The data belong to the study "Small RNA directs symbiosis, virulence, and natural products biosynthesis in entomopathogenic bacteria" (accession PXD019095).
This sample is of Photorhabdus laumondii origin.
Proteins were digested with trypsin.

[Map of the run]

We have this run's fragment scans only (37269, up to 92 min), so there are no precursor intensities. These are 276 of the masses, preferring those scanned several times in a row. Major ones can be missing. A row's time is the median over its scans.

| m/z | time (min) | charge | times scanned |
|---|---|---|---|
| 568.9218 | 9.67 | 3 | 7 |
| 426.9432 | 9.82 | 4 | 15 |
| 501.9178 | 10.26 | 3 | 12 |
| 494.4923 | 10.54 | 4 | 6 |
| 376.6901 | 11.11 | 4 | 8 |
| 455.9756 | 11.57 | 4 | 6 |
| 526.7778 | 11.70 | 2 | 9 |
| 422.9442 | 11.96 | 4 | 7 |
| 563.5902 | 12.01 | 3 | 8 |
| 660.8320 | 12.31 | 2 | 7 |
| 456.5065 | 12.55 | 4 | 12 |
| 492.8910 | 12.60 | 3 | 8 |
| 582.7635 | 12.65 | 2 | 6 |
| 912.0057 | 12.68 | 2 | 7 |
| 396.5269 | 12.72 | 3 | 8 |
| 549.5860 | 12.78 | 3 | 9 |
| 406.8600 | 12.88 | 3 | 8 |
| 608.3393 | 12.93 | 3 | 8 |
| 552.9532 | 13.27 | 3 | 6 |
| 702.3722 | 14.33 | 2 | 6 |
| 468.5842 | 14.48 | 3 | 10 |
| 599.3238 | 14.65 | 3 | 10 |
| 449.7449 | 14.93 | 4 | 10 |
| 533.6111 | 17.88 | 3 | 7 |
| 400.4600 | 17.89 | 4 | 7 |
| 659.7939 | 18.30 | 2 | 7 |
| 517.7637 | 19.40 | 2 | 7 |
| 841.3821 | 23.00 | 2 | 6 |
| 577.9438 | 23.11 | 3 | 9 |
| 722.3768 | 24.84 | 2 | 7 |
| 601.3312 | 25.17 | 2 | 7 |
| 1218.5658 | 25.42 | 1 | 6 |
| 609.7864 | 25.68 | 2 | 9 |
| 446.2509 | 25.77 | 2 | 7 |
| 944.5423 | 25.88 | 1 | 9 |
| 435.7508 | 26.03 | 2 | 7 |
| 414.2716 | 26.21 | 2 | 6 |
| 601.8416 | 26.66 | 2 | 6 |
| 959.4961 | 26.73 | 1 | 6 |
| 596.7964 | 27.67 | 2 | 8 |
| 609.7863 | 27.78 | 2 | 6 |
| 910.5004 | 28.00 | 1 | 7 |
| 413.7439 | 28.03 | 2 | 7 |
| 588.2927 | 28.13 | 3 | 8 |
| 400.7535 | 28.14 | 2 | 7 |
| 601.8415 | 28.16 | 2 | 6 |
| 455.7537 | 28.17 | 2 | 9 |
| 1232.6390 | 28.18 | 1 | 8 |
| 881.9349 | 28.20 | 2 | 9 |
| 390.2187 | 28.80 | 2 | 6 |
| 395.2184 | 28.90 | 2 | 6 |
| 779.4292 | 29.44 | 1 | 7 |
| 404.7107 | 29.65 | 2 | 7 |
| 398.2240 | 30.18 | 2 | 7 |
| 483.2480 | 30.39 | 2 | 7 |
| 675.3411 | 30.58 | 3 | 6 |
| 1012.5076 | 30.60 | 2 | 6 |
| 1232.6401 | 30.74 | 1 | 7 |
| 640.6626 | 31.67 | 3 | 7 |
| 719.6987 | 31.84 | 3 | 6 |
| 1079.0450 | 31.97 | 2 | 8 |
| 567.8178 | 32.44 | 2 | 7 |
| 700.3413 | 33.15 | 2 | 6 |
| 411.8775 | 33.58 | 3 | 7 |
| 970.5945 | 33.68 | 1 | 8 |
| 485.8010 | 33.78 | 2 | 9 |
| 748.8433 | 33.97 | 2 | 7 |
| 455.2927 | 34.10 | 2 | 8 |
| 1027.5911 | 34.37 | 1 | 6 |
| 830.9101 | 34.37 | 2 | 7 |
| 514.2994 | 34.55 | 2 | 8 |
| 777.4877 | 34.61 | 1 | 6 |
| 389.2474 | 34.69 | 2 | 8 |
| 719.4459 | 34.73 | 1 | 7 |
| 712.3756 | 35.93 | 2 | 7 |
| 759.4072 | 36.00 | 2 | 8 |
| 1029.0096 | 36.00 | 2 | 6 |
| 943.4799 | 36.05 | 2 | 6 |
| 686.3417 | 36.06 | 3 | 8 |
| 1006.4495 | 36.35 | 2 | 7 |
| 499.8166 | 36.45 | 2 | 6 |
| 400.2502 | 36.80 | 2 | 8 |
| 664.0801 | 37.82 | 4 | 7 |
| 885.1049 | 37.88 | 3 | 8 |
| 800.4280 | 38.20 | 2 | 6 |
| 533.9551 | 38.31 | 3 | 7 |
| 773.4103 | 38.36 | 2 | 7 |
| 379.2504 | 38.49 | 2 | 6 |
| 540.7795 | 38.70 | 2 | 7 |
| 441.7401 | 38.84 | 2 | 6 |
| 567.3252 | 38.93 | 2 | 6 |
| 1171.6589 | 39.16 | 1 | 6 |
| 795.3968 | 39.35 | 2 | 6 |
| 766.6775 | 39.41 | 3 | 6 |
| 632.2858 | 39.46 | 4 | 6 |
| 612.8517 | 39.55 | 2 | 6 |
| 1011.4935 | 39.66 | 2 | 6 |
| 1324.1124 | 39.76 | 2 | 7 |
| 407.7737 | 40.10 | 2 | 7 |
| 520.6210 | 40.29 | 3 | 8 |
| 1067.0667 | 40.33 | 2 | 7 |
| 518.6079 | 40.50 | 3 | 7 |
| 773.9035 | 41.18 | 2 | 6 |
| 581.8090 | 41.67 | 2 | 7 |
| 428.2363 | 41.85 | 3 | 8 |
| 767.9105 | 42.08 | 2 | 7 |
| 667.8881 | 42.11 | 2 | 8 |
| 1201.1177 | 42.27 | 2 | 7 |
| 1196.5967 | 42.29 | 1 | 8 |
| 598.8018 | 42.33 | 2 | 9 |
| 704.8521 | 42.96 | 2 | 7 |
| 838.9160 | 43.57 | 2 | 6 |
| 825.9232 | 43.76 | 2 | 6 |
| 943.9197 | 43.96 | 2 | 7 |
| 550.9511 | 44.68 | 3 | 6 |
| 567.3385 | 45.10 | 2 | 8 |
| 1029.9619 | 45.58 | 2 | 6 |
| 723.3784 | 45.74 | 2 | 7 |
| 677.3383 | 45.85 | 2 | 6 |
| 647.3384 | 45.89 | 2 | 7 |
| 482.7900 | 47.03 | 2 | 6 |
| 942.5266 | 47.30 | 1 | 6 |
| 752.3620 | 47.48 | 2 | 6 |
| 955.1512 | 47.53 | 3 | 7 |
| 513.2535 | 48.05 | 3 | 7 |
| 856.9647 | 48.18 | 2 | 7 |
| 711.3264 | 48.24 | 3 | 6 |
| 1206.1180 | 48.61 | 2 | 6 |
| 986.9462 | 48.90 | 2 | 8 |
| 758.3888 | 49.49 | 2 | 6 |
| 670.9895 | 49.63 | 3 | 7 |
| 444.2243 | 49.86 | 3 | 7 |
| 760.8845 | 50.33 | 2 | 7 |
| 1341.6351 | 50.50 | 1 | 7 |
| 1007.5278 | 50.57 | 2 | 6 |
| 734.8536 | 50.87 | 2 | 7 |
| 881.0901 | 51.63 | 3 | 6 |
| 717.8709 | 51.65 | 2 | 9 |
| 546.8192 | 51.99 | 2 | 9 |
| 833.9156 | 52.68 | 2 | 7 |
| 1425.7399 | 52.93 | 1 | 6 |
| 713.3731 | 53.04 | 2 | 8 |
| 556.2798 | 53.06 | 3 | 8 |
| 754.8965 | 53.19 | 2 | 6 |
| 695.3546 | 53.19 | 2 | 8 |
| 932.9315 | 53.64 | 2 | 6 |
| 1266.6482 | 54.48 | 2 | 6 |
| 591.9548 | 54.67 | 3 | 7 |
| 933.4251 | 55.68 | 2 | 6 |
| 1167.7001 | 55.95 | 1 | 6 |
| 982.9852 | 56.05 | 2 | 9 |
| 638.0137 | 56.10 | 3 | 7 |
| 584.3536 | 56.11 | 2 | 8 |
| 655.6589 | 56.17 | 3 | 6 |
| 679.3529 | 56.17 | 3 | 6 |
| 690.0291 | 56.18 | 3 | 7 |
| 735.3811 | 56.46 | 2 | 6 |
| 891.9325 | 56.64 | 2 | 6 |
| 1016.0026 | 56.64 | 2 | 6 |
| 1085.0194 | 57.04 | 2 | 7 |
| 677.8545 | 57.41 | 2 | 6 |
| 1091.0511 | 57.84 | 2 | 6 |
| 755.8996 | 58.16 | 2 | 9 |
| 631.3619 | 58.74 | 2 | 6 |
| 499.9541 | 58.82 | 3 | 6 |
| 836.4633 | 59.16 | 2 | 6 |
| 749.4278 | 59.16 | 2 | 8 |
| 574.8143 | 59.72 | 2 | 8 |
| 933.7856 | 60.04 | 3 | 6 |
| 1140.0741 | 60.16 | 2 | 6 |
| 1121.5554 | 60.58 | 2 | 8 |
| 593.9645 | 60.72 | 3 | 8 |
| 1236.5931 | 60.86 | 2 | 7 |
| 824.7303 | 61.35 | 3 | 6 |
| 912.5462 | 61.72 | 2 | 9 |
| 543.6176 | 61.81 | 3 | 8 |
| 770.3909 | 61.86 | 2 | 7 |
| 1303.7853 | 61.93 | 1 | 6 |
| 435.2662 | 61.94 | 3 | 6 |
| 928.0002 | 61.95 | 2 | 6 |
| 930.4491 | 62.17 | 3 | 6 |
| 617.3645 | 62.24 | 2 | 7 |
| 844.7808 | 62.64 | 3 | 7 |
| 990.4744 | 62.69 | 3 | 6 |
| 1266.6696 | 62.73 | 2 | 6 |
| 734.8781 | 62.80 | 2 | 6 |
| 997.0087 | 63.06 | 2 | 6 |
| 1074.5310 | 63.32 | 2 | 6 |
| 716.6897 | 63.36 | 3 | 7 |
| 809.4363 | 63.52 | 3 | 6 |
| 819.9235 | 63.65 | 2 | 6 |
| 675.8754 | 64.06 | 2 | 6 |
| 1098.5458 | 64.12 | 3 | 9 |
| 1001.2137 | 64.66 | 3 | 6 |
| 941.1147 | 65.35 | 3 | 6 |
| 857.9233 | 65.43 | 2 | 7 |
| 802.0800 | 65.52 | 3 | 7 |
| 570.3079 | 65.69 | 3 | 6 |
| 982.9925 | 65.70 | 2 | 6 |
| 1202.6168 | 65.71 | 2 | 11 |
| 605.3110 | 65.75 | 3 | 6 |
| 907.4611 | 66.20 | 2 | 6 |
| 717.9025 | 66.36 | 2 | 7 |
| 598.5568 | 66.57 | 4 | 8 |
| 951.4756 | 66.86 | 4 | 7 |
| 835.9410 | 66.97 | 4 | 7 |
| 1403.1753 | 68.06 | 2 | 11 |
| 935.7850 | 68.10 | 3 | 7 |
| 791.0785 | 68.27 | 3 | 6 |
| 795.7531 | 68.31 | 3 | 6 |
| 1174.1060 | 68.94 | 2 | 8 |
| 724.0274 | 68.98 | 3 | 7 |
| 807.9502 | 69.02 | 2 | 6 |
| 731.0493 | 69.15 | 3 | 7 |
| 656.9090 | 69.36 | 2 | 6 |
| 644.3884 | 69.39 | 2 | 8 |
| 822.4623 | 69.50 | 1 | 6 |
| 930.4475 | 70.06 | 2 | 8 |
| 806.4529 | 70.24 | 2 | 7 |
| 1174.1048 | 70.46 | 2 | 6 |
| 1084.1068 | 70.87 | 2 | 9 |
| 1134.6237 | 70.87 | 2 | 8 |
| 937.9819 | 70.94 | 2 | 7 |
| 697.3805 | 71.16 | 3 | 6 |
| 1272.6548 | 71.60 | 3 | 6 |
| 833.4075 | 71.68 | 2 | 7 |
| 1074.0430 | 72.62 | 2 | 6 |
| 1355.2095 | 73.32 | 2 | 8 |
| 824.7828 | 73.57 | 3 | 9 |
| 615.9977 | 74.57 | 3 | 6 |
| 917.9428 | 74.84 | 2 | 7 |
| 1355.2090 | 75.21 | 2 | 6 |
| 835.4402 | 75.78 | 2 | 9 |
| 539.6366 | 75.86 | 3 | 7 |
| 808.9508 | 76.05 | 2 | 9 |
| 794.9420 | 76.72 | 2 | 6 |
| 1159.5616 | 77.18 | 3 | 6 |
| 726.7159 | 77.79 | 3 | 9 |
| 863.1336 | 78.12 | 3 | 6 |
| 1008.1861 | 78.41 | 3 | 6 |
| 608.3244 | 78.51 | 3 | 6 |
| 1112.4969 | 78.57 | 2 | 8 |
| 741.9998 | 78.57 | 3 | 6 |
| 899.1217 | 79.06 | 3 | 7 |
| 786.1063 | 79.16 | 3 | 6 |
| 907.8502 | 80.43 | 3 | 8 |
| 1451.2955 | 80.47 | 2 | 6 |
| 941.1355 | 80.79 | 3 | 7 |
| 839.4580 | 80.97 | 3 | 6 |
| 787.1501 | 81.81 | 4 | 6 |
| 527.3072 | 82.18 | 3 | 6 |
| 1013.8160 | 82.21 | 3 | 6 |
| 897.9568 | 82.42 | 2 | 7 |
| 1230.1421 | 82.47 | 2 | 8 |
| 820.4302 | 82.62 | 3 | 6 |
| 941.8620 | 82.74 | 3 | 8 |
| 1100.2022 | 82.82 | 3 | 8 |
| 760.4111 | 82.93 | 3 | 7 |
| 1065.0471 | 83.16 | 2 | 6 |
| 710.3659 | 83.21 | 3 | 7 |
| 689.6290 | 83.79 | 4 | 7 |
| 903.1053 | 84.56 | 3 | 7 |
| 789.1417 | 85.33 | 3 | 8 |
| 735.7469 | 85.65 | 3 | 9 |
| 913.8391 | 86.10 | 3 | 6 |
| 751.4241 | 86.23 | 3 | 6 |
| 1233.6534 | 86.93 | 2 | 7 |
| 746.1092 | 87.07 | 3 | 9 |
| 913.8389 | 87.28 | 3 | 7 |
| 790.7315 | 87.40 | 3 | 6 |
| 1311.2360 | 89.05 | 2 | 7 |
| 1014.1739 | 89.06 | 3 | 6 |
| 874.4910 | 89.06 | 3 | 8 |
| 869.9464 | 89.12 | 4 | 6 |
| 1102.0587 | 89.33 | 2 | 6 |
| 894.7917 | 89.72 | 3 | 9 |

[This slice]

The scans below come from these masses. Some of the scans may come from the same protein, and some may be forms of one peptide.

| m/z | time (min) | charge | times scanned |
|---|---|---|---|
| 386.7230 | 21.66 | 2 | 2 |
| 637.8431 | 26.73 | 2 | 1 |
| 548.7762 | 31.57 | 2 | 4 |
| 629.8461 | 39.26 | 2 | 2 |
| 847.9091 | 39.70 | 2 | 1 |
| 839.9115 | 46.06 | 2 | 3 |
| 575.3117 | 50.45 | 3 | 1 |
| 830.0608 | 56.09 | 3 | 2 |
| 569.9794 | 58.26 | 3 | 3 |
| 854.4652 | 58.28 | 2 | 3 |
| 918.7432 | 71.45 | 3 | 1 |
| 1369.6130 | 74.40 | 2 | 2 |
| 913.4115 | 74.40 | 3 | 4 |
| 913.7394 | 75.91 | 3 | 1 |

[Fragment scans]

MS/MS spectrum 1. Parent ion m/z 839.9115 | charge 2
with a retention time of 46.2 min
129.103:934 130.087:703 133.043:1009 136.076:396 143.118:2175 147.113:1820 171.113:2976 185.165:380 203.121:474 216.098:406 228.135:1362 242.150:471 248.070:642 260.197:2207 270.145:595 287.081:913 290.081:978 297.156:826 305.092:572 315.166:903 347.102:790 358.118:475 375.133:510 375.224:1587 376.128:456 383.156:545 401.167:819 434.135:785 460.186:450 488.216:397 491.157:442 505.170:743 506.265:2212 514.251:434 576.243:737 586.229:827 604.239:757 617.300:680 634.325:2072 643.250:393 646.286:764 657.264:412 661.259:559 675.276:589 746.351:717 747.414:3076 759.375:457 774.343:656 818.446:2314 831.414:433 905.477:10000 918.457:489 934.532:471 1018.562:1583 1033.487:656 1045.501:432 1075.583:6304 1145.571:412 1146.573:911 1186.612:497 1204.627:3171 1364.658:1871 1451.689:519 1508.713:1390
Match: VAGSC(cam)EGISALQMDIK (99%)
Source protein: Polyribonucleotide nucleotidyltransferase (pnp, Q7MYZ0)
Labelled peaks:
ion	m/z
y1-H2O	129.10
y1-NH3	130.09
C(cam) immonium	133.04
a2	143.12
y1	147.11
b2	171.11
int. AGS	216.10
b3	228.14
int. LQ	242.15
int. SC(cam)	248.07
y2	260.20
int. GSC(cam)-H2O	287.08
int. C(cam)E	290.08
b4-H2O	297.16
int. GSC(cam)	305.09
b4	315.17
int. C(cam)EG	347.10
int. QMD	375.13
y3	375.22
int. AGSC(cam)	376.13
int. GSC(cam)E	434.14
int. C(cam)EGI	460.19
int. LQMD	488.22
y4	506.27
a6	576.24
b6-H2O	586.23
b6	604.24
y5-NH3	617.30
y5	634.33
b7-H2O	643.25
b7	661.26
y14-NH3++	746.35
y6	747.41
b8	774.34
y7	818.45
y8	905.48
y9	1018.56
b11	1045.50
y10	1075.58
y11-H2O	1186.61
y11	1204.63
y12	1364.66
y13	1451.69
y14	1508.71

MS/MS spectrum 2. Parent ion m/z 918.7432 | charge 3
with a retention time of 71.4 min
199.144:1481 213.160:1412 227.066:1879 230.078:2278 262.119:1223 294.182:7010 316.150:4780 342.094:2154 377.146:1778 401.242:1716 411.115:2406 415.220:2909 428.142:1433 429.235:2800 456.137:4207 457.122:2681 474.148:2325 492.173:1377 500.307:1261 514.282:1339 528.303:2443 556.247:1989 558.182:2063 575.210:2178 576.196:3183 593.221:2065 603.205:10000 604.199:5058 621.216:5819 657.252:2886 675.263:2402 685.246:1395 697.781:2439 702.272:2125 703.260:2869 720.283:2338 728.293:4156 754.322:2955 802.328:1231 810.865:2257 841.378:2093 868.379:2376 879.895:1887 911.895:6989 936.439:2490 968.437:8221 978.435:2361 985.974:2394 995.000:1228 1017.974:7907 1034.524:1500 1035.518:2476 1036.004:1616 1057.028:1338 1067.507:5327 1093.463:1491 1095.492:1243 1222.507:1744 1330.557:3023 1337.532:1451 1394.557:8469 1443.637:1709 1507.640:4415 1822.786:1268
Match: EDDNFVVLSDILGDEDHLGDM(ox)DFK (99%)
Source protein: Polyribonucleotide nucleotidyltransferase (pnp, Q7MYZ0)
Labelled peaks:
ion	m/z
int. VV	199.14
int. VL	213.16
b2-H2O	227.07
int. DN	230.08
int. NF	262.12
y2	294.18
int. LSD	316.15
b3-H2O	342.09
int. DNF	377.15
int. VLSD	415.22
int. LSDI	429.24
b4-H2O	456.14
b4-NH3	457.12
b4	474.15
int. DDNF	492.17
y4	556.25
a5	593.22
b5-H2O	603.21
b5-H2O M+1	604.20
b5	621.22
y12++	697.78
b6-H2O	702.27
b6-NH3	703.26
b6	720.28
y6	728.29
y13++	754.32
b7-NH3	802.33
y14++	810.87
y7	841.38
y15++	868.38
y16-CH4SO++	879.90
y16++	911.90
y17-CH4SO++	936.44
y17++	968.44
y8	978.44
y18-CH4SO++	985.97
y18++	1017.97
y19-CH4SO++	1035.52
y19-CH4SO++ M+1	1036.00
y19++	1067.51
y9	1093.46
y10	1222.51
y12-CH4SO	1330.56
y11	1337.53
y12	1394.56
y13-CH4SO	1443.64
y13	1507.64
y16	1822.79

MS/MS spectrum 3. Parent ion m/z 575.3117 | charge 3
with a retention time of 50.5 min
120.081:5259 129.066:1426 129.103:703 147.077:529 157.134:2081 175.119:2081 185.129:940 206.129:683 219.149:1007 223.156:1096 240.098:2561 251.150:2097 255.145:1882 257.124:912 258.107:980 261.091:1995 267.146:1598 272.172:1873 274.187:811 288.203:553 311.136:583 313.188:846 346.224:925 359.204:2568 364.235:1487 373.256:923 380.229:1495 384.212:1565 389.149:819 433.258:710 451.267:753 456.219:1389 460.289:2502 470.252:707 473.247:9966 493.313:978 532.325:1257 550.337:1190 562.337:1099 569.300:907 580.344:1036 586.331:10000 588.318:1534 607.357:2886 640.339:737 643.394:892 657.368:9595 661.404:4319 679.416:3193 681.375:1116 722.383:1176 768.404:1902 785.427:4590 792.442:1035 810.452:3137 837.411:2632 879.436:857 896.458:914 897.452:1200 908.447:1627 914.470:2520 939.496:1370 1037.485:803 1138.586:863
Match: LH(ox)ILSVMEQAINSPR (95%)
Source protein: Polyribonucleotide nucleotidyltransferase (pnp, Q7MYZ0)
Labelled peaks:
ion	m/z
int. AI-CO	157.13
y1	175.12
int. AI	185.13
int. EQ-H2O	240.10
y2-NH3	255.15
int. EQ	258.11
int. ME	261.09
b2	267.15
y2	272.17
int. QAI	313.19
y3	359.20
b3	380.23
y7-H2O++	384.21
int. MEQ	389.15
y4-NH3	456.22
b8++	470.25
y4	473.25
b4	493.31
b5-H2O	562.34
b5	580.34
y5	586.33
y6-NH3	640.34
y6	657.37
b6-H2O	661.40
b6	679.42
y7-NH3	768.40
y7	785.43
b7-H2O	792.44
b7	810.45
y8-H2O	896.46
y8	914.47
b8	939.50
b10	1138.59

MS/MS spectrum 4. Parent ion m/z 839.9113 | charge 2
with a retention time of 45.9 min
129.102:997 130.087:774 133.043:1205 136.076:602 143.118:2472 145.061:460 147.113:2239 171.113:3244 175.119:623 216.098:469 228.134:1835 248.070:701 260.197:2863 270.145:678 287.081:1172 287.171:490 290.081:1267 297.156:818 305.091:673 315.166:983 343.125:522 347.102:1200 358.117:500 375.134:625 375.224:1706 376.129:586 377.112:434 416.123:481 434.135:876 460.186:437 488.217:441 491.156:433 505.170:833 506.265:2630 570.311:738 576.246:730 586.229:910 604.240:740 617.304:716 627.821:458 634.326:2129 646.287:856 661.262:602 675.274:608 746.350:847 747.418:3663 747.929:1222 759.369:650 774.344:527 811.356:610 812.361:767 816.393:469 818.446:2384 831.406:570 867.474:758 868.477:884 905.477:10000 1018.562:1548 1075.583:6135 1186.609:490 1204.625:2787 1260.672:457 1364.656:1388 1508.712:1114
Same precursor as scan 1 and at about the same time. The peaks in common include that scan's y5, y7, y8, y9, y10, y11, y12 and y14.
Match: VAGSC(cam)EGISALQMDIK (99%)
Source protein: Polyribonucleotide nucleotidyltransferase (pnp, Q7MYZ0)
Labelled peaks:
ion	m/z
y1-H2O	129.10
y1-NH3	130.09
C(cam) immonium	133.04
a2	143.12
int. GS	145.06
y1	147.11
b2	171.11
int. AGS	216.10
b3	228.13
int. SC(cam)	248.07
y2	260.20
int. GSC(cam)-H2O	287.08
a4	287.17
int. C(cam)E	290.08
b4-H2O	297.16
int. GSC(cam)	305.09
b4	315.17
int. C(cam)EG	347.10
int. QMD	375.13
y3	375.22
int. AGSC(cam)	376.13
int. SC(cam)E	377.11
int. GSC(cam)E	434.14
int. C(cam)EGI	460.19
int. LQMD	488.22
y4	506.27
a6	576.25
b6-H2O	586.23
b6	604.24
y5	634.33
b7	661.26
y14-NH3++	746.35
b8	774.34
y7	818.45
precursor-NH3++	831.41
y8	905.48
y9	1018.56
y10	1075.58
y11-H2O	1186.61
y11	1204.63
y12	1364.66
y14	1508.71

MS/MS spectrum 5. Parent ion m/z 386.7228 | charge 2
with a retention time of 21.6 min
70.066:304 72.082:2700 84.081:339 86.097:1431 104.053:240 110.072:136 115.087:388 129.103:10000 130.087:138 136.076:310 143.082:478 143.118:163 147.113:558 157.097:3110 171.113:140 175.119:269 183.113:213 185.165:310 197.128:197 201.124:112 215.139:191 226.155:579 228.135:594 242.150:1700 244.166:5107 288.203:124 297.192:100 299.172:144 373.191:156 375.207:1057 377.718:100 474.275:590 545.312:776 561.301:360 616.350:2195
Match: GVAAVMPK (99%)
Source protein: Polyribonucleotide nucleotidyltransferase (pnp, Q7MYZ0)
Labelled peaks:
ion	m/z
P immonium	70.07
V immonium	72.08
K-NH3 immonium	84.08
M immonium	104.05
int. AA-CO	115.09
a2	129.10
y1-NH3	130.09
int. AA	143.08
int. VA-CO	143.12
y1	147.11
b2	157.10
int. VA	171.11
y2-H2O	226.16
b3	228.14
int. VAA	242.15
y2	244.17
b4	299.17
int. AAVM	373.19
y3	375.21
precursor-H2O++	377.72
y4	474.28
y5	545.31
y6	616.35

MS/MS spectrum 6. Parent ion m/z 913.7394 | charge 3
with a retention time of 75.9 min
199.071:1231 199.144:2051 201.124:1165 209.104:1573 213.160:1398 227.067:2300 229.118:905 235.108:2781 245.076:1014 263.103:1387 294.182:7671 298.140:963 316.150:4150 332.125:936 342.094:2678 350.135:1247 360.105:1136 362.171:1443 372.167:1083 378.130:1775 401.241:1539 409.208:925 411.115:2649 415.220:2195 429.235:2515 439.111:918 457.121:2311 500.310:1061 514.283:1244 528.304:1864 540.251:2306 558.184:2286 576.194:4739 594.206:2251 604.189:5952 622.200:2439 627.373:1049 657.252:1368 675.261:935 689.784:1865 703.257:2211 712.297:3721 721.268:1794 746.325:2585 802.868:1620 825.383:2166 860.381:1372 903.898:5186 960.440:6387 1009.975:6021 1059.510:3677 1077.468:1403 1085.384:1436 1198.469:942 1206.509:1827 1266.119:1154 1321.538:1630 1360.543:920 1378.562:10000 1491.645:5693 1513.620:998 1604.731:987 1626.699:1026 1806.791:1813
Match: EDDN(deam)FVVLSDILGDEDHLGDMDFK (98%)
Source protein: Polyribonucleotide nucleotidyltransferase (pnp, Q7MYZ0)
Labelled peaks:
ion	m/z
int. VV	199.14
int. LS	201.12
int. VL	213.16
b2-H2O	227.07
int. DI	229.12
int. N(deam)F-CO	235.11
b2	245.08
int. N(deam)F	263.10
y2	294.18
int. LSD-H2O	298.14
int. LSD	316.15
b3-H2O	342.09
b3	360.11
int. N(deam)FV	362.17
int. DN(deam)F	378.13
y3	409.21
int. VLSD	415.22
int. LSDI	429.24
b4-H2O	457.12
y4	540.25
a5	594.21
b5-H2O	604.19
b5	622.20
y12++	689.78
b6-H2O	703.26
y6	712.30
b6	721.27
y13++	746.33
y14++	802.87
y7	825.38
y15++	860.38
y16++	903.90
y17++	960.44
y18++	1009.98
y19++	1059.51
y9	1077.47
y10	1206.51
y11	1321.54
y12-H2O	1360.54
y12	1378.56
y13	1491.65
y14	1604.73
y16	1806.79

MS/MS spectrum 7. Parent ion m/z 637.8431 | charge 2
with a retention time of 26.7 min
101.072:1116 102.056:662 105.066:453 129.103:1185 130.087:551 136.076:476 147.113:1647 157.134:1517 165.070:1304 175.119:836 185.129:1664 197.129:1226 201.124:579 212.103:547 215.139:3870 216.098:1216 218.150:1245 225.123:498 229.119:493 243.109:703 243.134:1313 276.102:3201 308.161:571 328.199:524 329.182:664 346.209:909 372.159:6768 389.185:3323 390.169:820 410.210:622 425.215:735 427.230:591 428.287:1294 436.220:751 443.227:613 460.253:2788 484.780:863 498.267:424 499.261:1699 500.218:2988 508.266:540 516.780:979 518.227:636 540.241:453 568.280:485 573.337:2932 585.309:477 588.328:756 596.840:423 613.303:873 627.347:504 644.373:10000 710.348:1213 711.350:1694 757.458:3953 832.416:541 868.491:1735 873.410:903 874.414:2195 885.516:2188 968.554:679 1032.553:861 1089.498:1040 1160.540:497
Match: EIM(ox)QIALNQAK (99%)
Source protein: Polyribonucleotide nucleotidyltransferase (pnp, Q7MYZ0)
Labelled peaks:
ion	m/z
Q immonium	101.07
a1	102.06
y1-H2O	129.10
y1-NH3	130.09
y1	147.11
int. IA-CO	157.13
int. IA	185.13
y2-NH3	201.12
a2	215.14
y2	218.15
b2-H2O	225.12
int. NQ	243.11
b2	243.13
int. M(ox)Q	276.10
y3-H2O	328.20
y3-NH3	329.18
y3	346.21
b3-H2O	372.16
int. IM(ox)Q	389.19
b3	390.17
int. ALNQ	427.23
y4-NH3	443.23
y4	460.25
y9-CH4SO++	484.78
b4-H2O	500.22
y9-NH3++	508.27
y9++	516.78
b4	518.23
y5	573.34
b5-H2O	613.30
y6-NH3	627.35
y6	644.37
y7	757.46
y8-NH3	868.49
y8	885.52
y9-CH4SO	968.55
y9	1032.55

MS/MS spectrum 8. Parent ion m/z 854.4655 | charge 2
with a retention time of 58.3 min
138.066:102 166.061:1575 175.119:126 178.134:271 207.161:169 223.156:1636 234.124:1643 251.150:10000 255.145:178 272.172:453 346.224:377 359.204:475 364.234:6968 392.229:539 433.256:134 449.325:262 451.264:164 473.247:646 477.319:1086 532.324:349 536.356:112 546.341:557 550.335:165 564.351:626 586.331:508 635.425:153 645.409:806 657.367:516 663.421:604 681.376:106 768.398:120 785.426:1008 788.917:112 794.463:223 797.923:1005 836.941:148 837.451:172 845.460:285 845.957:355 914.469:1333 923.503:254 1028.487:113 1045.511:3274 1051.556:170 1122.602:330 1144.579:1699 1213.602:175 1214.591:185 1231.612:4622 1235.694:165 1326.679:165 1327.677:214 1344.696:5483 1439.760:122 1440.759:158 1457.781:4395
Relative to scan 3, this peptide measures about 16.00 Da lighter. Recurring here: that scan's y1, y2, y3, y4, y5, y6, y7 and y8. Shifted by that mass: scan 3's b2 to 251.15, b3 to 364.23, b4 to 477.32, b5 to 564.35, b6 to 663.42.
Match: LHILSVMEQAINSPR (99%)
Source protein: Polyribonucleotide nucleotidyltransferase (pnp, Q7MYZ0)
Labelled peaks:
ion	m/z
y1	175.12
a2	223.16
b2	251.15
y2-NH3	255.15
y2	272.17
b3-H2O	346.22
y3	359.20
b3	364.23
a4	449.33
int. HILS	451.26
y4	473.25
b4	477.32
a5	536.36
b5-H2O	546.34
b5	564.35
y5	586.33
a6	635.43
b6-H2O	645.41
y6	657.37
b6	663.42
y7-NH3	768.40
y7	785.43
y14-H2O++	788.92
b7	794.46
y14++	797.92
precursor-H2O++	845.46
precursor-NH3++	845.96
y8	914.47
b8	923.50
y9-NH3	1028.49
y9	1045.51
b9	1051.56
b10	1122.60
y10	1144.58
y11-H2O	1213.60
y11-NH3	1214.59
y11	1231.61
b11	1235.69
y12-H2O	1326.68
y12-NH3	1327.68
y12	1344.70
y13-H2O	1439.76
y13-NH3	1440.76
y13	1457.78

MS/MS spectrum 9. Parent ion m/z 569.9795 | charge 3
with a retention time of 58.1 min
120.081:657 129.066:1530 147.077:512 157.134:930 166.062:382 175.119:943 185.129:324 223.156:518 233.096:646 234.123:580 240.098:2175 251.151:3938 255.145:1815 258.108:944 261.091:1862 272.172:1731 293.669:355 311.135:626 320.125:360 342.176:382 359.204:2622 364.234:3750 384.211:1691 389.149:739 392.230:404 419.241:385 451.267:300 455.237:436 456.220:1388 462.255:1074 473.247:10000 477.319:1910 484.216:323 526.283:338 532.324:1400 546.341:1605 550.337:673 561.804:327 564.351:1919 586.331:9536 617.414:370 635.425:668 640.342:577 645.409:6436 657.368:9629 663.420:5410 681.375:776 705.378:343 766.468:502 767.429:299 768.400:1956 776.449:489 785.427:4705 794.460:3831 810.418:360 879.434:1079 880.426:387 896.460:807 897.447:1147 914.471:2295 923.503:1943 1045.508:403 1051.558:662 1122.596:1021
Same neutral mass as scan 8, in a different charge state and at about the same time. Recurring here: scan 8's y2, y3, y4, y5, y6, y7, y8 and y9.
Match: LHILSVMEQAINSPR (99%)
Source protein: Polyribonucleotide nucleotidyltransferase (pnp, Q7MYZ0)
Labelled peaks:
ion	m/z
int. AI-CO	157.13
y1	175.12
int. AI	185.13
a2	223.16
int. ME-CO	233.10
int. EQ-H2O	240.10
b2	251.15
y2-NH3	255.15
int. EQ	258.11
int. ME	261.09
y2	272.17
y5++	293.67
y3-NH3	342.18
y3	359.20
b3	364.23
y7-H2O++	384.21
int. MEQ	389.15
int. HILS	451.27
y4-H2O	455.24
y4-NH3	456.22
b8++	462.26
y4	473.25
b4	477.32
b9++	526.28
b5-H2O	546.34
b10++	561.80
b5	564.35
y5	586.33
a6	635.43
y6-NH3	640.34
b6-H2O	645.41
y6	657.37
b6	663.42
a7	766.47
y7-NH3	768.40
b7-H2O	776.45
y7	785.43
b7	794.46
y8-H2O	896.46
y8-NH3	897.45
y8	914.47
b8	923.50
y9	1045.51
b9	1051.56
b10	1122.60

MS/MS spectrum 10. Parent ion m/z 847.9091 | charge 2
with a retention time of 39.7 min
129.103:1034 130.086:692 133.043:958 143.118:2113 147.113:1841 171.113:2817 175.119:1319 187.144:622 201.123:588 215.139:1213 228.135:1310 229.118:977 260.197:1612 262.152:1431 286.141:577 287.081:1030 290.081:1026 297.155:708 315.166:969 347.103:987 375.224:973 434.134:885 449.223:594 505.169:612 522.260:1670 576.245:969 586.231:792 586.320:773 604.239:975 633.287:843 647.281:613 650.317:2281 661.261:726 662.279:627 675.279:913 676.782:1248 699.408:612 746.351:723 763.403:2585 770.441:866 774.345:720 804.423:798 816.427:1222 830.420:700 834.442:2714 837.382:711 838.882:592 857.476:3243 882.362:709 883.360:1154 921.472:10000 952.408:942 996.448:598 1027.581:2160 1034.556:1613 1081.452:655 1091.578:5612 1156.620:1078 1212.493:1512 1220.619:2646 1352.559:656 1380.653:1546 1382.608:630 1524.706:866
Relative to scan 1, this peptide measures about 16.00 Da heavier. The peaks in common include that scan's b3, b4, b6, b7, b8, y1, y2 and y3. Moved by the same mass: that scan's y4 to 522.26, y5 to 650.32, y6 to 763.40, y7 to 834.44, y8 to 921.47.
Match: VAGSC(cam)EGISALQM(ox)DIK (99%)
Source protein: Polyribonucleotide nucleotidyltransferase (pnp, Q7MYZ0)
Labelled peaks:
ion	m/z
y1-H2O	129.10
y1-NH3	130.09
C(cam) immonium	133.04
a2	143.12
y1	147.11
b2	171.11
int. IS	201.12
b3	228.14
int. DI	229.12
y2	260.20
int. C(cam)E	290.08
b4-H2O	297.16
b4	315.17
int. C(cam)EG	347.10
y3	375.22
int. GSC(cam)E	434.13
y4	522.26
a6	576.25
b6-H2O	586.23
y5-CH4SO	586.32
b6	604.24
y5-NH3	633.29
y5	650.32
b7	661.26
y6-CH4SO	699.41
a8	746.35
y6	763.40
y7-CH4SO	770.44
b8	774.35
y7-H2O	816.43
y7	834.44
y8-CH4SO	857.48
y8	921.47
y10-CH4SO	1027.58
y9	1034.56
y10	1091.58
y11-CH4SO	1156.62
y11	1220.62
y12	1380.65
y14	1524.71

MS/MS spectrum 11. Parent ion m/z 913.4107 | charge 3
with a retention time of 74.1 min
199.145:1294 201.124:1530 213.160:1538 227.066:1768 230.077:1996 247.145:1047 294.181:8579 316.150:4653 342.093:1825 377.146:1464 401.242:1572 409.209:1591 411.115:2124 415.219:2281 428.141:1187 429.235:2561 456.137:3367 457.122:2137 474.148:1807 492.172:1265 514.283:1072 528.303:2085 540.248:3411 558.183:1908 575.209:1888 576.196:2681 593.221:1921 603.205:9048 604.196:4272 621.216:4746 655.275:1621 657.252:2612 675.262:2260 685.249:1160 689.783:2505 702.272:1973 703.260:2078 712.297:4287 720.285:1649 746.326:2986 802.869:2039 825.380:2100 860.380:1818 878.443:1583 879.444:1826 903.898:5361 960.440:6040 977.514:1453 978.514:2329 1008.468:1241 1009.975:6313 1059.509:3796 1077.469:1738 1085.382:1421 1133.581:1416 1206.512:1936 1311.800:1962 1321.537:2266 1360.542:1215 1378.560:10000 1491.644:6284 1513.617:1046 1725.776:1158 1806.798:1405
Relative to scan 6, the neutral mass is about 0.99 Da lighter. The peaks in common include that scan's y13++, y14++, y15++, y16, y16++, y17++, y18++ and y19++. Moved by the same mass: that scan's b5 to 621.22, b6 to 720.29.
Match: EDDNFVVLSDILGDEDHLGDMDFK (99%)
Source protein: Polyribonucleotide nucleotidyltransferase (pnp, Q7MYZ0)
Labelled peaks:
ion	m/z
int. VV	199.15
int. LS	201.12
int. VL	213.16
b2-H2O	227.07
int. DN	230.08
int. FV	247.15
y2	294.18
int. LSD	316.15
b3-H2O	342.09
int. DNF	377.15
y3	409.21
int. VLSD	415.22
int. LSDI	429.24
b4-H2O	456.14
b4-NH3	457.12
b4	474.15
int. DDNF	492.17
y4	540.25
a5	593.22
b5-H2O	603.21
b5	621.22
y5	655.28
y12++	689.78
b6-H2O	702.27
b6-NH3	703.26
y6	712.30
b6	720.29
y13++	746.33
y14++	802.87
y7	825.38
y15++	860.38
y16++	903.90
y17++	960.44
y18++	1009.98
y19++	1059.51
y9	1077.47
y10	1206.51
y11	1321.54
y12-H2O	1360.54
y12	1378.56
y13	1491.64
y16	1806.80

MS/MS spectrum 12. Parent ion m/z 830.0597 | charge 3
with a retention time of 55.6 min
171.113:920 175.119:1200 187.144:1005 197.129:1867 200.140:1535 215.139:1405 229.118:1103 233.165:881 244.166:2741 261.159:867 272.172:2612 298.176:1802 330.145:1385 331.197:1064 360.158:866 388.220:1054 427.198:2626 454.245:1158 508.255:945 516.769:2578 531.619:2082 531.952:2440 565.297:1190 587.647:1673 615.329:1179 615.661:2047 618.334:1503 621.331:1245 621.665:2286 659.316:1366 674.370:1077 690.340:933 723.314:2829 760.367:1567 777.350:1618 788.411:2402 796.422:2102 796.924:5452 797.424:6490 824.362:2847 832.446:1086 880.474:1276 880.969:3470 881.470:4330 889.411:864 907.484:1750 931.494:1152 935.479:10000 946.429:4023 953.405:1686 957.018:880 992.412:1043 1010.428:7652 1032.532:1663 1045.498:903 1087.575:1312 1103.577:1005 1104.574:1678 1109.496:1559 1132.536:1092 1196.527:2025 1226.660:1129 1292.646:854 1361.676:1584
Match: FLLHYNFPPYSVGETGM(ox)MGSPK (50%); alternatively FLLHYNFPPYSVGETGMM(ox)GSPK (50%)
Source protein: Polyribonucleotide nucleotidyltransferase (pnp, Q7MYZ0)
Labelled peaks, assuming the first:
ion	m/z
a2	233.17
y2	244.17
b2	261.16
y3	331.20
y4	388.22
b8-NH3++	508.26
b8++	516.77
b9++	565.30
y7-CH4SO	659.32
b5	674.37
b11++	690.34
y7	723.31
y8-CH4SO	760.37
y15++	777.35
b6	788.41
y8	824.36
y9-CH4SO	889.41
a7	907.48
b7	935.48
y10-CH4SO	946.43
y9	953.41
y10-H2O	992.41
y10	1010.43
b8	1032.53
y11-CH4SO	1045.50
y11	1109.50
y12-CH4SO	1132.54
y12	1196.53
b10	1292.65
b11-H2O	1361.68

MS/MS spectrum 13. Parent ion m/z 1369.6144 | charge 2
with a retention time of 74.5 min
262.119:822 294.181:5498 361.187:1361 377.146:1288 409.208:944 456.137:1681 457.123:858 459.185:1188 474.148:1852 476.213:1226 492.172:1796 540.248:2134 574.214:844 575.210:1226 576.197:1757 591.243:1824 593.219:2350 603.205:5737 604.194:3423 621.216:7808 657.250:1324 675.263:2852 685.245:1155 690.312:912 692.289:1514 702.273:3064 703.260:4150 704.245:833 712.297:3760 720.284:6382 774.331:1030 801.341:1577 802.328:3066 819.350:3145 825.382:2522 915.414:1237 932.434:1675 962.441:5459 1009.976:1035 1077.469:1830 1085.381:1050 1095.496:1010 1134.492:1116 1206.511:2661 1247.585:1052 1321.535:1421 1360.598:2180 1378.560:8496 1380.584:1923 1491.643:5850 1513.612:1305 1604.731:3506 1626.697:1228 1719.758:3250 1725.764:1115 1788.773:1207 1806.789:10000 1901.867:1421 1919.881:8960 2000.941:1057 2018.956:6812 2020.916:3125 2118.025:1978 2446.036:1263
The same neutral mass as scan 11, at another charge and at about the same time. The peaks in common include scan 11's y7, y9, y10, y11, y12, y13, y16 and y18++.
Match: EDDNFVVLSDILGDEDHLGDMDFK (99%)
Source protein: Polyribonucleotide nucleotidyltransferase (pnp, Q7MYZ0)
Labelled peaks:
ion	m/z
int. NF	262.12
y2	294.18
int. NFV	361.19
int. DNF	377.15
y3	409.21
b4-H2O	456.14
b4-NH3	457.12
b4	474.15
int. DNFV	476.21
int. DDNF	492.17
y4	540.25
a5	593.22
b5-H2O	603.21
b5-NH3	604.19
b5	621.22
a6	692.29
b6-H2O	702.27
b6-NH3	703.26
y6	712.30
b6	720.28
b7-H2O	801.34
b7-NH3	802.33
b7	819.35
y7	825.38
b8-NH3	915.41
b8	932.43
y8	962.44
y18++	1009.98
y9	1077.47
b10	1134.49
y10	1206.51
b11	1247.59
y11	1321.54
precursor-H2O++	1360.60
y12	1378.56
y13	1491.64
y14	1604.73
y15	1719.76
y16-H2O	1788.77
y16	1806.79
y17-H2O	1901.87
y17	1919.88
y18-H2O	2000.94
y18	2018.96
y19	2118.03

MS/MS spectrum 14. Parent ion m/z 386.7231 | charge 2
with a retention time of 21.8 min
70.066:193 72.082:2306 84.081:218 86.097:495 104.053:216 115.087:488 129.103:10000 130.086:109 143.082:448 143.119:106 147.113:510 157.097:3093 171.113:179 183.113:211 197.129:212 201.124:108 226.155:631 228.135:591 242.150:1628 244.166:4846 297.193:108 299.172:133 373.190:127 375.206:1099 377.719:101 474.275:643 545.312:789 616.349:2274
Same precursor as scan 5 and at about the same time. Recurring here: that scan's b3, b4, y1, y2, y3, y4, y5 and y6.
Match: GVAAVMPK (99%)
Source protein: Polyribonucleotide nucleotidyltransferase (pnp, Q7MYZ0)
Labelled peaks:
ion	m/z
P immonium	70.07
V immonium	72.08
K-NH3 immonium	84.08
M immonium	104.05
int. AA-CO	115.09
a2	129.10
y1-NH3	130.09
int. AA	143.08
int. VA-CO	143.12
y1	147.11
b2	157.10
int. VA	171.11
y2-H2O	226.16
b3	228.14
int. VAA	242.15
y2	244.17
b4	299.17
int. AAVM	373.19
y3	375.21
precursor-H2O++	377.72
y4	474.28
y5	545.31
y6	616.35

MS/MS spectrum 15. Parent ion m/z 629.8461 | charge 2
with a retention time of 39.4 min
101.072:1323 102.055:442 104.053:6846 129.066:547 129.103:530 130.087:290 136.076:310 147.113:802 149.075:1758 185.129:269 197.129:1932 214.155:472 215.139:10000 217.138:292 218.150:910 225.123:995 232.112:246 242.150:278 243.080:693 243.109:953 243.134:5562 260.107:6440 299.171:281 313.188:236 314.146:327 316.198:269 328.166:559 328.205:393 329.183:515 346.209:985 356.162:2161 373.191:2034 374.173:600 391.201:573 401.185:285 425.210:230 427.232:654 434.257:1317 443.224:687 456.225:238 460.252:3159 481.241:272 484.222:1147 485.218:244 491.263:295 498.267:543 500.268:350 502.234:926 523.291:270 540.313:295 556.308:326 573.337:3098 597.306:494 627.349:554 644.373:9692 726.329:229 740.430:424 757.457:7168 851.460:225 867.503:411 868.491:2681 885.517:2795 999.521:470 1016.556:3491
Compared with scan 7, this peptide measures about 15.99 Da lighter. Shared peaks include that scan's y1, y2, y3, y4, y5, y6, y7 and y8. Moved by the same mass: scan 7's b3 to 374.17, b4 to 502.23, y9 to 1016.56.
Match: EIMQIALNQAK (99%)
Source protein: Polyribonucleotide nucleotidyltransferase (pnp, Q7MYZ0)
Labelled peaks:
ion	m/z
Q immonium	101.07
a1	102.06
M immonium	104.05
y1-H2O	129.10
y1-NH3	130.09
y1	147.11
int. IA	185.13
int. QI-CO	214.16
a2	215.14
y2	218.15
b2-H2O	225.12
int. MQ-CO	232.11
int. QI	242.15
int. NQ	243.11
b2	243.13
int. MQ	260.11
int. ALN	299.17
int. QIA	313.19
int. NQA	314.15
y3-NH3	329.18
y3	346.21
b3-H2O	356.16
int. IMQ	373.19
b3	374.17
int. ALNQ	427.23
y4-NH3	443.22
y4	460.25
b4-H2O	484.22
b4-H2O M+1	485.22
y9-NH3++	500.27
b4	502.23
y5-NH3	556.31
y5	573.34
b5-H2O	597.31
y6-NH3	627.35
y6	644.37
y7-NH3	740.43
y7	757.46
y8-NH3	868.49
y8	885.52
y9-NH3	999.52
y9	1016.56

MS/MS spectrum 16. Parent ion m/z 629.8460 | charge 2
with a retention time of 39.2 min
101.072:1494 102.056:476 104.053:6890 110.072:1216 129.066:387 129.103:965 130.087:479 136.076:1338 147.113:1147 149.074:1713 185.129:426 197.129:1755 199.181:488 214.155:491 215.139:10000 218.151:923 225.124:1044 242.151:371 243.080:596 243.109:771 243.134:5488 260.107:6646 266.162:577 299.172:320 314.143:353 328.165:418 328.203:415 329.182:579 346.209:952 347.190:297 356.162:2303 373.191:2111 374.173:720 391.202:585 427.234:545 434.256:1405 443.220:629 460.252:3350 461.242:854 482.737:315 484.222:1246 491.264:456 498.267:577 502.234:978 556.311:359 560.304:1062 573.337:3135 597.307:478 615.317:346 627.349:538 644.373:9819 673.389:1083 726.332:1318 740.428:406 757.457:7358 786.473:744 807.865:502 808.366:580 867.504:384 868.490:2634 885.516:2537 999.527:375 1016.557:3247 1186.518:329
Same precursor as scan 15 and at about the same time. Shared peaks include that scan's y2, y3, y4, y5, y6, y7, y8 and y9.
Match: EIMQIALNQAK (99%)
Source protein: Polyribonucleotide nucleotidyltransferase (pnp, Q7MYZ0)
Labelled peaks:
ion	m/z
Q immonium	101.07
a1	102.06
M immonium	104.05
y1-H2O	129.10
y1-NH3	130.09
y1	147.11
int. IA	185.13
int. QI-CO	214.16
a2	215.14
y2	218.15
b2-H2O	225.12
int. QI	242.15
int. NQ	243.11
b2	243.13
int. MQ	260.11
int. ALN	299.17
int. NQA	314.14
y3-H2O	328.20
y3-NH3	329.18
y3	346.21
b3-H2O	356.16
int. IMQ	373.19
b3	374.17
int. ALNQ	427.23
y4	460.25
b4-H2O	484.22
b4	502.23
y5-NH3	556.31
y5	573.34
b5-H2O	597.31
b5	615.32
y6-NH3	627.35
y6	644.37
y7-NH3	740.43
y7	757.46
y8-NH3	868.49
y8	885.52
y9-NH3	999.53
y9	1016.56
Probable co-eluting peptide: HKAEYTPHVDTGDYIIIVNAEK (4+, m/z 629.07): b2 266.16, y3 347.19, y4 461.24, y5 560.30, y6 673.39, y7 786.47

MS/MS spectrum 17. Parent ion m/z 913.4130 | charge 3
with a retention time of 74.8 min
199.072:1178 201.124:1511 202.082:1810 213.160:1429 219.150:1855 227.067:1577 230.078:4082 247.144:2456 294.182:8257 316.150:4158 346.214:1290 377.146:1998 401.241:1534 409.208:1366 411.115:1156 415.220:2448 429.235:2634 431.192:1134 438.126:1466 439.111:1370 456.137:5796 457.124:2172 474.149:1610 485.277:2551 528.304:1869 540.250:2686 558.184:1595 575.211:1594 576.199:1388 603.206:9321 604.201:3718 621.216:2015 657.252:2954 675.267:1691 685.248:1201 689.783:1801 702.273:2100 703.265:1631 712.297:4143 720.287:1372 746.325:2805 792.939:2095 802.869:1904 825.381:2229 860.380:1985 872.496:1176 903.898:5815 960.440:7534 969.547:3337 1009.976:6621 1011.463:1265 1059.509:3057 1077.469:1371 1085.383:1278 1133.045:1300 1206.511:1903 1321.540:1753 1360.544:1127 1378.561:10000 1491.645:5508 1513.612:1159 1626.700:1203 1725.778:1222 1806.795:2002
The same neutral mass as scan 13, at another charge and at about the same time. The peaks in common include that scan's y7, y9, y10, y11, y12, y13, y16 and y18++.
Match: EDDNFVVLSDILGDEDHLGDMDFK (99%)
Source protein: Polyribonucleotide nucleotidyltransferase (pnp, Q7MYZ0)
Labelled peaks:
ion	m/z
int. LS	201.12
int. DN-CO	202.08
int. VL	213.16
int. FV-CO	219.15
b2-H2O	227.07
int. DN	230.08
int. FV	247.14
y2	294.18
int. LSD	316.15
int. FVV	346.21
int. DNF	377.15
y3	409.21
int. VLSD	415.22
int. LSDI	429.24
b4-H2O	456.14
b4-NH3	457.12
b4	474.15
y4	540.25
b5-H2O	603.21
b5-H2O M+1	604.20
b5	621.22
y12++	689.78
b6-H2O	702.27
b6-NH3	703.27
y6	712.30
b6	720.29
y13++	746.33
y14++	802.87
y7	825.38
y15++	860.38
y16++	903.90
y17++	960.44
y18++	1009.98
y19++	1059.51
y9	1077.47
y20++	1133.05
y10	1206.51
y11	1321.54
y12-H2O	1360.54
y12	1378.56
y13	1491.65
y16	1806.80

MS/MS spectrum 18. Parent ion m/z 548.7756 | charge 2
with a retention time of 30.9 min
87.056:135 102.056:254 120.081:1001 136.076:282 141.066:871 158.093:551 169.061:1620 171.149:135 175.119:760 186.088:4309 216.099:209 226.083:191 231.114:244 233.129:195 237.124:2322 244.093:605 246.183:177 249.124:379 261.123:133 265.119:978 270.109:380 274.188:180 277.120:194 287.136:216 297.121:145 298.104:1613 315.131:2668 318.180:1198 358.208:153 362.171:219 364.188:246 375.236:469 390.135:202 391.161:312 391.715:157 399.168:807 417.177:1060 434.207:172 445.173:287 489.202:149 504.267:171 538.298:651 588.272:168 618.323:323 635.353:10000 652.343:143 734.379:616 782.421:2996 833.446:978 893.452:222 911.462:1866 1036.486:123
Match: ANEFPYTVR (99%)
Source protein: Polyribonucleotide nucleotidyltransferase (pnp, Q7MYZ0)
Labelled peaks:
ion	m/z
N immonium	87.06
E immonium	102.06
F immonium	120.08
Y immonium	136.08
a2	158.09
b2-NH3	169.06
y1	175.12
b2	186.09
int. NE-CO	216.10
int. NE-H2O	226.08
int. PY-CO	233.13
int. NE	244.09
int. EF-CO	249.12
int. PY	261.12
y2	274.19
int. EF	277.12
a3	287.14
b3-H2O	297.12
b3-NH3	298.10
b3	315.13
y5++	318.18
y3-NH3	358.21
int. PYT	362.17
y3	375.24
int. NEF	391.16
y6++	391.72
b4-NH3	445.17
y4	538.30
y5-NH3	618.32
y5	635.35
y6	782.42
y7-H2O	893.45
y7	911.46
Probable co-eluting peptide: TYVVMEEVK (2+, m/z 549.28): y2 246.18, b2 265.12, b3 364.19, y4 504.27, y6 734.38, y7 833.45

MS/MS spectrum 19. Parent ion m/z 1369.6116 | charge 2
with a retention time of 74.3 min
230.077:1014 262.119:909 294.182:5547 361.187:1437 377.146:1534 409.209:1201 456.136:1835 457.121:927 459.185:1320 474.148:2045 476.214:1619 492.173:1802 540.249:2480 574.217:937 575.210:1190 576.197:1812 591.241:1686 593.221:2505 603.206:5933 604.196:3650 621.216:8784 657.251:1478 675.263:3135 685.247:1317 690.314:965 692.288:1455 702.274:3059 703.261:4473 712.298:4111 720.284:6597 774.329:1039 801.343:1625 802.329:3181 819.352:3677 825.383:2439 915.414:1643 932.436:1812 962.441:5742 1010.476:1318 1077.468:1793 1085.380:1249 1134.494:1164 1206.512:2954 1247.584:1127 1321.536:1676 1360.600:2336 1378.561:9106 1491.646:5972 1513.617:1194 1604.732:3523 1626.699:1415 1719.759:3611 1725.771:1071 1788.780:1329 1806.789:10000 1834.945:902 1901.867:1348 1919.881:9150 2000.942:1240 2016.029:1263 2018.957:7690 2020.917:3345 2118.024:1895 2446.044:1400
The same neutral mass as scan 11, at another charge and at about the same time. Shared peaks include scan 11's y6, y7, y9, y10, y11, y12, y13 and y16.
Match: EDDNFVVLSDILGDEDHLGDMDFK (99%)
Source protein: Polyribonucleotide nucleotidyltransferase (pnp, Q7MYZ0)
Labelled peaks:
ion	m/z
int. DN	230.08
int. NF	262.12
y2	294.18
int. NFV	361.19
int. DNF	377.15
y3	409.21
b4-H2O	456.14
b4-NH3	457.12
b4	474.15
int. DNFV	476.21
int. DDNF	492.17
y4	540.25
a5	593.22
b5-H2O	603.21
b5-NH3	604.20
b5	621.22
a6	692.29
b6-H2O	702.27
b6-NH3	703.26
y6	712.30
b6	720.28
b7-H2O	801.34
b7-NH3	802.33
b7	819.35
y7	825.38
b8-NH3	915.41
b8	932.44
y8	962.44
y9	1077.47
b10	1134.49
y10	1206.51
b11	1247.58
y11	1321.54
precursor-H2O++	1360.60
y12	1378.56
y13	1491.65
y14	1604.73
y15	1719.76
y16-H2O	1788.78
y16	1806.79
y17-H2O	1901.87
y17	1919.88
y18-H2O	2000.94
y18	2018.96
y19	2118.02

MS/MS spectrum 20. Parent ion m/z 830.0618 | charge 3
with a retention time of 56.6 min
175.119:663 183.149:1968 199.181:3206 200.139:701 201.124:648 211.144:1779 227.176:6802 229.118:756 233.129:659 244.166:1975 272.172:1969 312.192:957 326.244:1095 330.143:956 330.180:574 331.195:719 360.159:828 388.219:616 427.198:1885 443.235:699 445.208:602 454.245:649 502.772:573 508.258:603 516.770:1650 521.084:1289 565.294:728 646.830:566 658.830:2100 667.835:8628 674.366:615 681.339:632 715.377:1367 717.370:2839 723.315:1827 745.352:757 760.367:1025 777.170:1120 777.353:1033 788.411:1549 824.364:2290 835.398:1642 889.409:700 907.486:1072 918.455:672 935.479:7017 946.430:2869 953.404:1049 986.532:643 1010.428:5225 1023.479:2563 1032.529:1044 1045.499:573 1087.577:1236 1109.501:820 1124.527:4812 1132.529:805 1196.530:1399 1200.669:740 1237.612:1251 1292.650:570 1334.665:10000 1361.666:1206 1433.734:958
Match: FLLHYNFPPYSVGETGMM(ox)GSPK (50%); alternatively FLLHYNFPPYSVGETGM(ox)MGSPK (50%)
Source protein: Polyribonucleotide nucleotidyltransferase (pnp, Q7MYZ0)
Labelled peaks, assuming the first:
ion	m/z
y2	244.17
y3	331.20
y4	388.22
int. PPYS	445.21
b8-NH3++	508.26
b8++	516.77
b9++	565.29
b10++	646.83
b5	674.37
b11-H2O++	681.34
y7	723.32
y15-CH4SO++	745.35
y8-CH4SO	760.37
y15++	777.35
b6	788.41
y8	824.36
y9-CH4SO	889.41
a7	907.49
b7-NH3	918.46
b7	935.48
y10-CH4SO	946.43
y9	953.40
y10	1010.43
b8	1032.53
y11-CH4SO	1045.50
y11	1109.50
y12-CH4SO	1132.53
y12	1196.53
b10	1292.65
b11-H2O	1361.67
Probable co-eluting peptide: LIVPLTSTGEMELTR (2+, m/z 830.45): y1 175.12, b2 227.18, b3 326.24, y7 835.40, y9 1023.48, y10 1124.53, y11 1237.61, y12 1334.67, y13 1433.73

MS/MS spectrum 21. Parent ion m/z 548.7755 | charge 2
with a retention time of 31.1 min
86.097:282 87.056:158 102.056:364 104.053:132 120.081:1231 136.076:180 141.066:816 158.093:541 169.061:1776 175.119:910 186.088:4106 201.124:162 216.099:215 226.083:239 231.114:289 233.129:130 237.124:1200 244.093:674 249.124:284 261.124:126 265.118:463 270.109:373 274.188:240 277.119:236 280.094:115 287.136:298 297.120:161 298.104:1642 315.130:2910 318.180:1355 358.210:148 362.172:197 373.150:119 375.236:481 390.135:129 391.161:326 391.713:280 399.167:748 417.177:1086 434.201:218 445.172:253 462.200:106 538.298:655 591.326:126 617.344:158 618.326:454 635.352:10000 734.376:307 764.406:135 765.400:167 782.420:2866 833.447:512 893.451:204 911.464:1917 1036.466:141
Same precursor as scan 18 and at about the same time. Shared peaks include scan 18's y2, y3, y4, y5, y5++, y6, y6++ and y7.
Match: ANEFPYTVR (99%)
Source protein: Polyribonucleotide nucleotidyltransferase (pnp, Q7MYZ0)
Labelled peaks:
ion	m/z
N immonium	87.06
E immonium	102.06
F immonium	120.08
Y immonium	136.08
a2	158.09
b2-NH3	169.06
y1	175.12
b2	186.09
int. TV	201.12
int. NE-CO	216.10
int. NE-H2O	226.08
int. PY-CO	233.13
int. YT-CO	237.12
int. NE	244.09
int. EF-CO	249.12
int. PY	261.12
int. YT	265.12
y2	274.19
int. EF	277.12
a3	287.14
b3-H2O	297.12
b3-NH3	298.10
b3	315.13
y5++	318.18
y3-NH3	358.21
int. PYT	362.17
int. NEF-H2O	373.15
y3	375.24
int. NEF	391.16
y6++	391.71
a4	434.20
b4-NH3	445.17
b4	462.20
y4	538.30
y5-H2O	617.34
y5-NH3	618.33
y5	635.35
y6-H2O	764.41
y6-NH3	765.40
y6	782.42
y7-H2O	893.45
y7	911.46

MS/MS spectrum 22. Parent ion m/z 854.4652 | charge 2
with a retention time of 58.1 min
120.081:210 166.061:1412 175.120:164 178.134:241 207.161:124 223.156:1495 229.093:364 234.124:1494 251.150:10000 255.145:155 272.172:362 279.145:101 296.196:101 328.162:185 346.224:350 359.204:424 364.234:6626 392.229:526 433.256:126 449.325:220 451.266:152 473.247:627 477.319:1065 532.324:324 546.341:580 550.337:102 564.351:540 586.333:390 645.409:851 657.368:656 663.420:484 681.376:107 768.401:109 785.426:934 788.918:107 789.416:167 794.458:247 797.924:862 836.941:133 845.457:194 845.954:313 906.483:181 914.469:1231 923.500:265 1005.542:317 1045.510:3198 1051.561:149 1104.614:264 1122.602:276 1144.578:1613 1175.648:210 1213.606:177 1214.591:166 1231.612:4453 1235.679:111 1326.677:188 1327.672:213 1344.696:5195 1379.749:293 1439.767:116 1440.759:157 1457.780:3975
Same precursor as scan 8 and at about the same time. Recurring here: scan 8's y7, y8, y9, y10, y11, y12, y13 and y14++.
Match: LHILSVMEQAINSPR (99%)
Source protein: Polyribonucleotide nucleotidyltransferase (pnp, Q7MYZ0)
Labelled peaks:
ion	m/z
y1	175.12
a2	223.16
b2	251.15
y2-NH3	255.15
y2	272.17
b3-H2O	346.22
y3	359.20
b3	364.23
a4	449.33
int. HILS	451.27
y4	473.25
b4	477.32
b5-H2O	546.34
b5	564.35
y5	586.33
b6-H2O	645.41
y6	657.37
b6	663.42
y7-NH3	768.40
y7	785.43
y14-H2O++	788.92
y14-NH3++	789.42
b7	794.46
y14++	797.92
precursor-H2O++	845.46
precursor-NH3++	845.95
y8	914.47
b8	923.50
y9	1045.51
b9	1051.56
b10	1122.60
y10	1144.58
y11-H2O	1213.61
y11-NH3	1214.59
y11	1231.61
b11	1235.68
y12-H2O	1326.68
y12-NH3	1327.67
y12	1344.70
y13-H2O	1439.77
y13-NH3	1440.76
y13	1457.78

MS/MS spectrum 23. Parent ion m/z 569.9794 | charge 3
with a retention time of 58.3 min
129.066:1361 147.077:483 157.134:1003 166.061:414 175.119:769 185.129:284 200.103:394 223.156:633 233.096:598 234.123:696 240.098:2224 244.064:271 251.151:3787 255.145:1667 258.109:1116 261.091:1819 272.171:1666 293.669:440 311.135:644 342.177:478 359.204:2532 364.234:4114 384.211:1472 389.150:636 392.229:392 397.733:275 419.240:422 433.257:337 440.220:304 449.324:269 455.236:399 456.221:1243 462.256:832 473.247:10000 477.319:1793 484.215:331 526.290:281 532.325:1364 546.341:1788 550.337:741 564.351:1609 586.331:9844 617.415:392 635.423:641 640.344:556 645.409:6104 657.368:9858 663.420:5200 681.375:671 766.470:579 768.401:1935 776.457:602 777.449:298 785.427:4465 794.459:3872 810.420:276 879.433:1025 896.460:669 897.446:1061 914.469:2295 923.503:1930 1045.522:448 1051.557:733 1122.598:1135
The same neutral mass as scan 8, at another charge and at about the same time. Recurring here: scan 8's y1, y2, y3, y4, y5, y6, y7 and y8.
Match: LHILSVMEQAINSPR (99%)
Source protein: Polyribonucleotide nucleotidyltransferase (pnp, Q7MYZ0)
Labelled peaks:
ion	m/z
int. AI-CO	157.13
y1	175.12
int. AI	185.13
int. QA	200.10
a2	223.16
int. ME-CO	233.10
int. EQ-H2O	240.10
b2	251.15
y2-NH3	255.15
int. EQ	258.11
int. ME	261.09
y2	272.17
y5++	293.67
y3-NH3	342.18
y3	359.20
b3	364.23
y7-H2O++	384.21
int. MEQ	389.15
b7++	397.73
a4	449.32
y4-H2O	455.24
y4-NH3	456.22
b8++	462.26
y4	473.25
b4	477.32
b9++	526.29
b5-H2O	546.34
b5	564.35
y5	586.33
a6	635.42
y6-NH3	640.34
b6-H2O	645.41
y6	657.37
b6	663.42
a7	766.47
y7-NH3	768.40
b7-H2O	776.46
b7-H2O M+1	777.45
y7	785.43
b7	794.46
y8-H2O	896.46
y8-NH3	897.45
y8	914.47
b8	923.50
b9	1051.56
b10	1122.60

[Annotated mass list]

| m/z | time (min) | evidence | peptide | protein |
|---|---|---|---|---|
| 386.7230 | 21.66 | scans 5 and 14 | GVAAVMPK | pnp |
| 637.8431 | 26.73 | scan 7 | EIM(ox)QIALNQAK | pnp |
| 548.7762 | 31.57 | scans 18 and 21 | ANEFPYTVR | pnp |
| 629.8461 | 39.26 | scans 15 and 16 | EIMQIALNQAK | pnp |
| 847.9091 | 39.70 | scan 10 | VAGSC(cam)EGISALQM(ox)DIK | pnp |
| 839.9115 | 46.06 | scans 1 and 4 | VAGSC(cam)EGISALQMDIK | pnp |
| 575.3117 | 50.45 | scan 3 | LH(ox)ILSVMEQAINSPR | pnp |
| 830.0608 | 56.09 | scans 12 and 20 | FLLHYNFPPYSVGETGMM(ox)GSPK (site uncertain) | pnp |
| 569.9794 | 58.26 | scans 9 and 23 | LHILSVMEQAINSPR | pnp |
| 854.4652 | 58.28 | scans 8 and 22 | LHILSVMEQAINSPR | pnp |
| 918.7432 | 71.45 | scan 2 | EDDNFVVLSDILGDEDHLGDM(ox)DFK | pnp |
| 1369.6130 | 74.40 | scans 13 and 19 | EDDNFVVLSDILGDEDHLGDMDFK | pnp |
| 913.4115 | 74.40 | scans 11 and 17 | EDDNFVVLSDILGDEDHLGDMDFK | pnp |
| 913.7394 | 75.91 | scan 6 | EDDN(deam)FVVLSDILGDEDHLGDMDFK | pnp |

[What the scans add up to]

- Scans 1, 2, 3, 4, 5, 6, 7, 8, 9, 10, 11, 12, 13, 14, 15, 16, 17, 18, 19, 20, 21, 22 and 23: 7 peptides of Polyribonucleotide nucleotidyltransferase (pnp, Q7MYZ0). These scans cover residues 376-397, 410-426, 471-510, 517-527 and 531-545 of its 709 residues.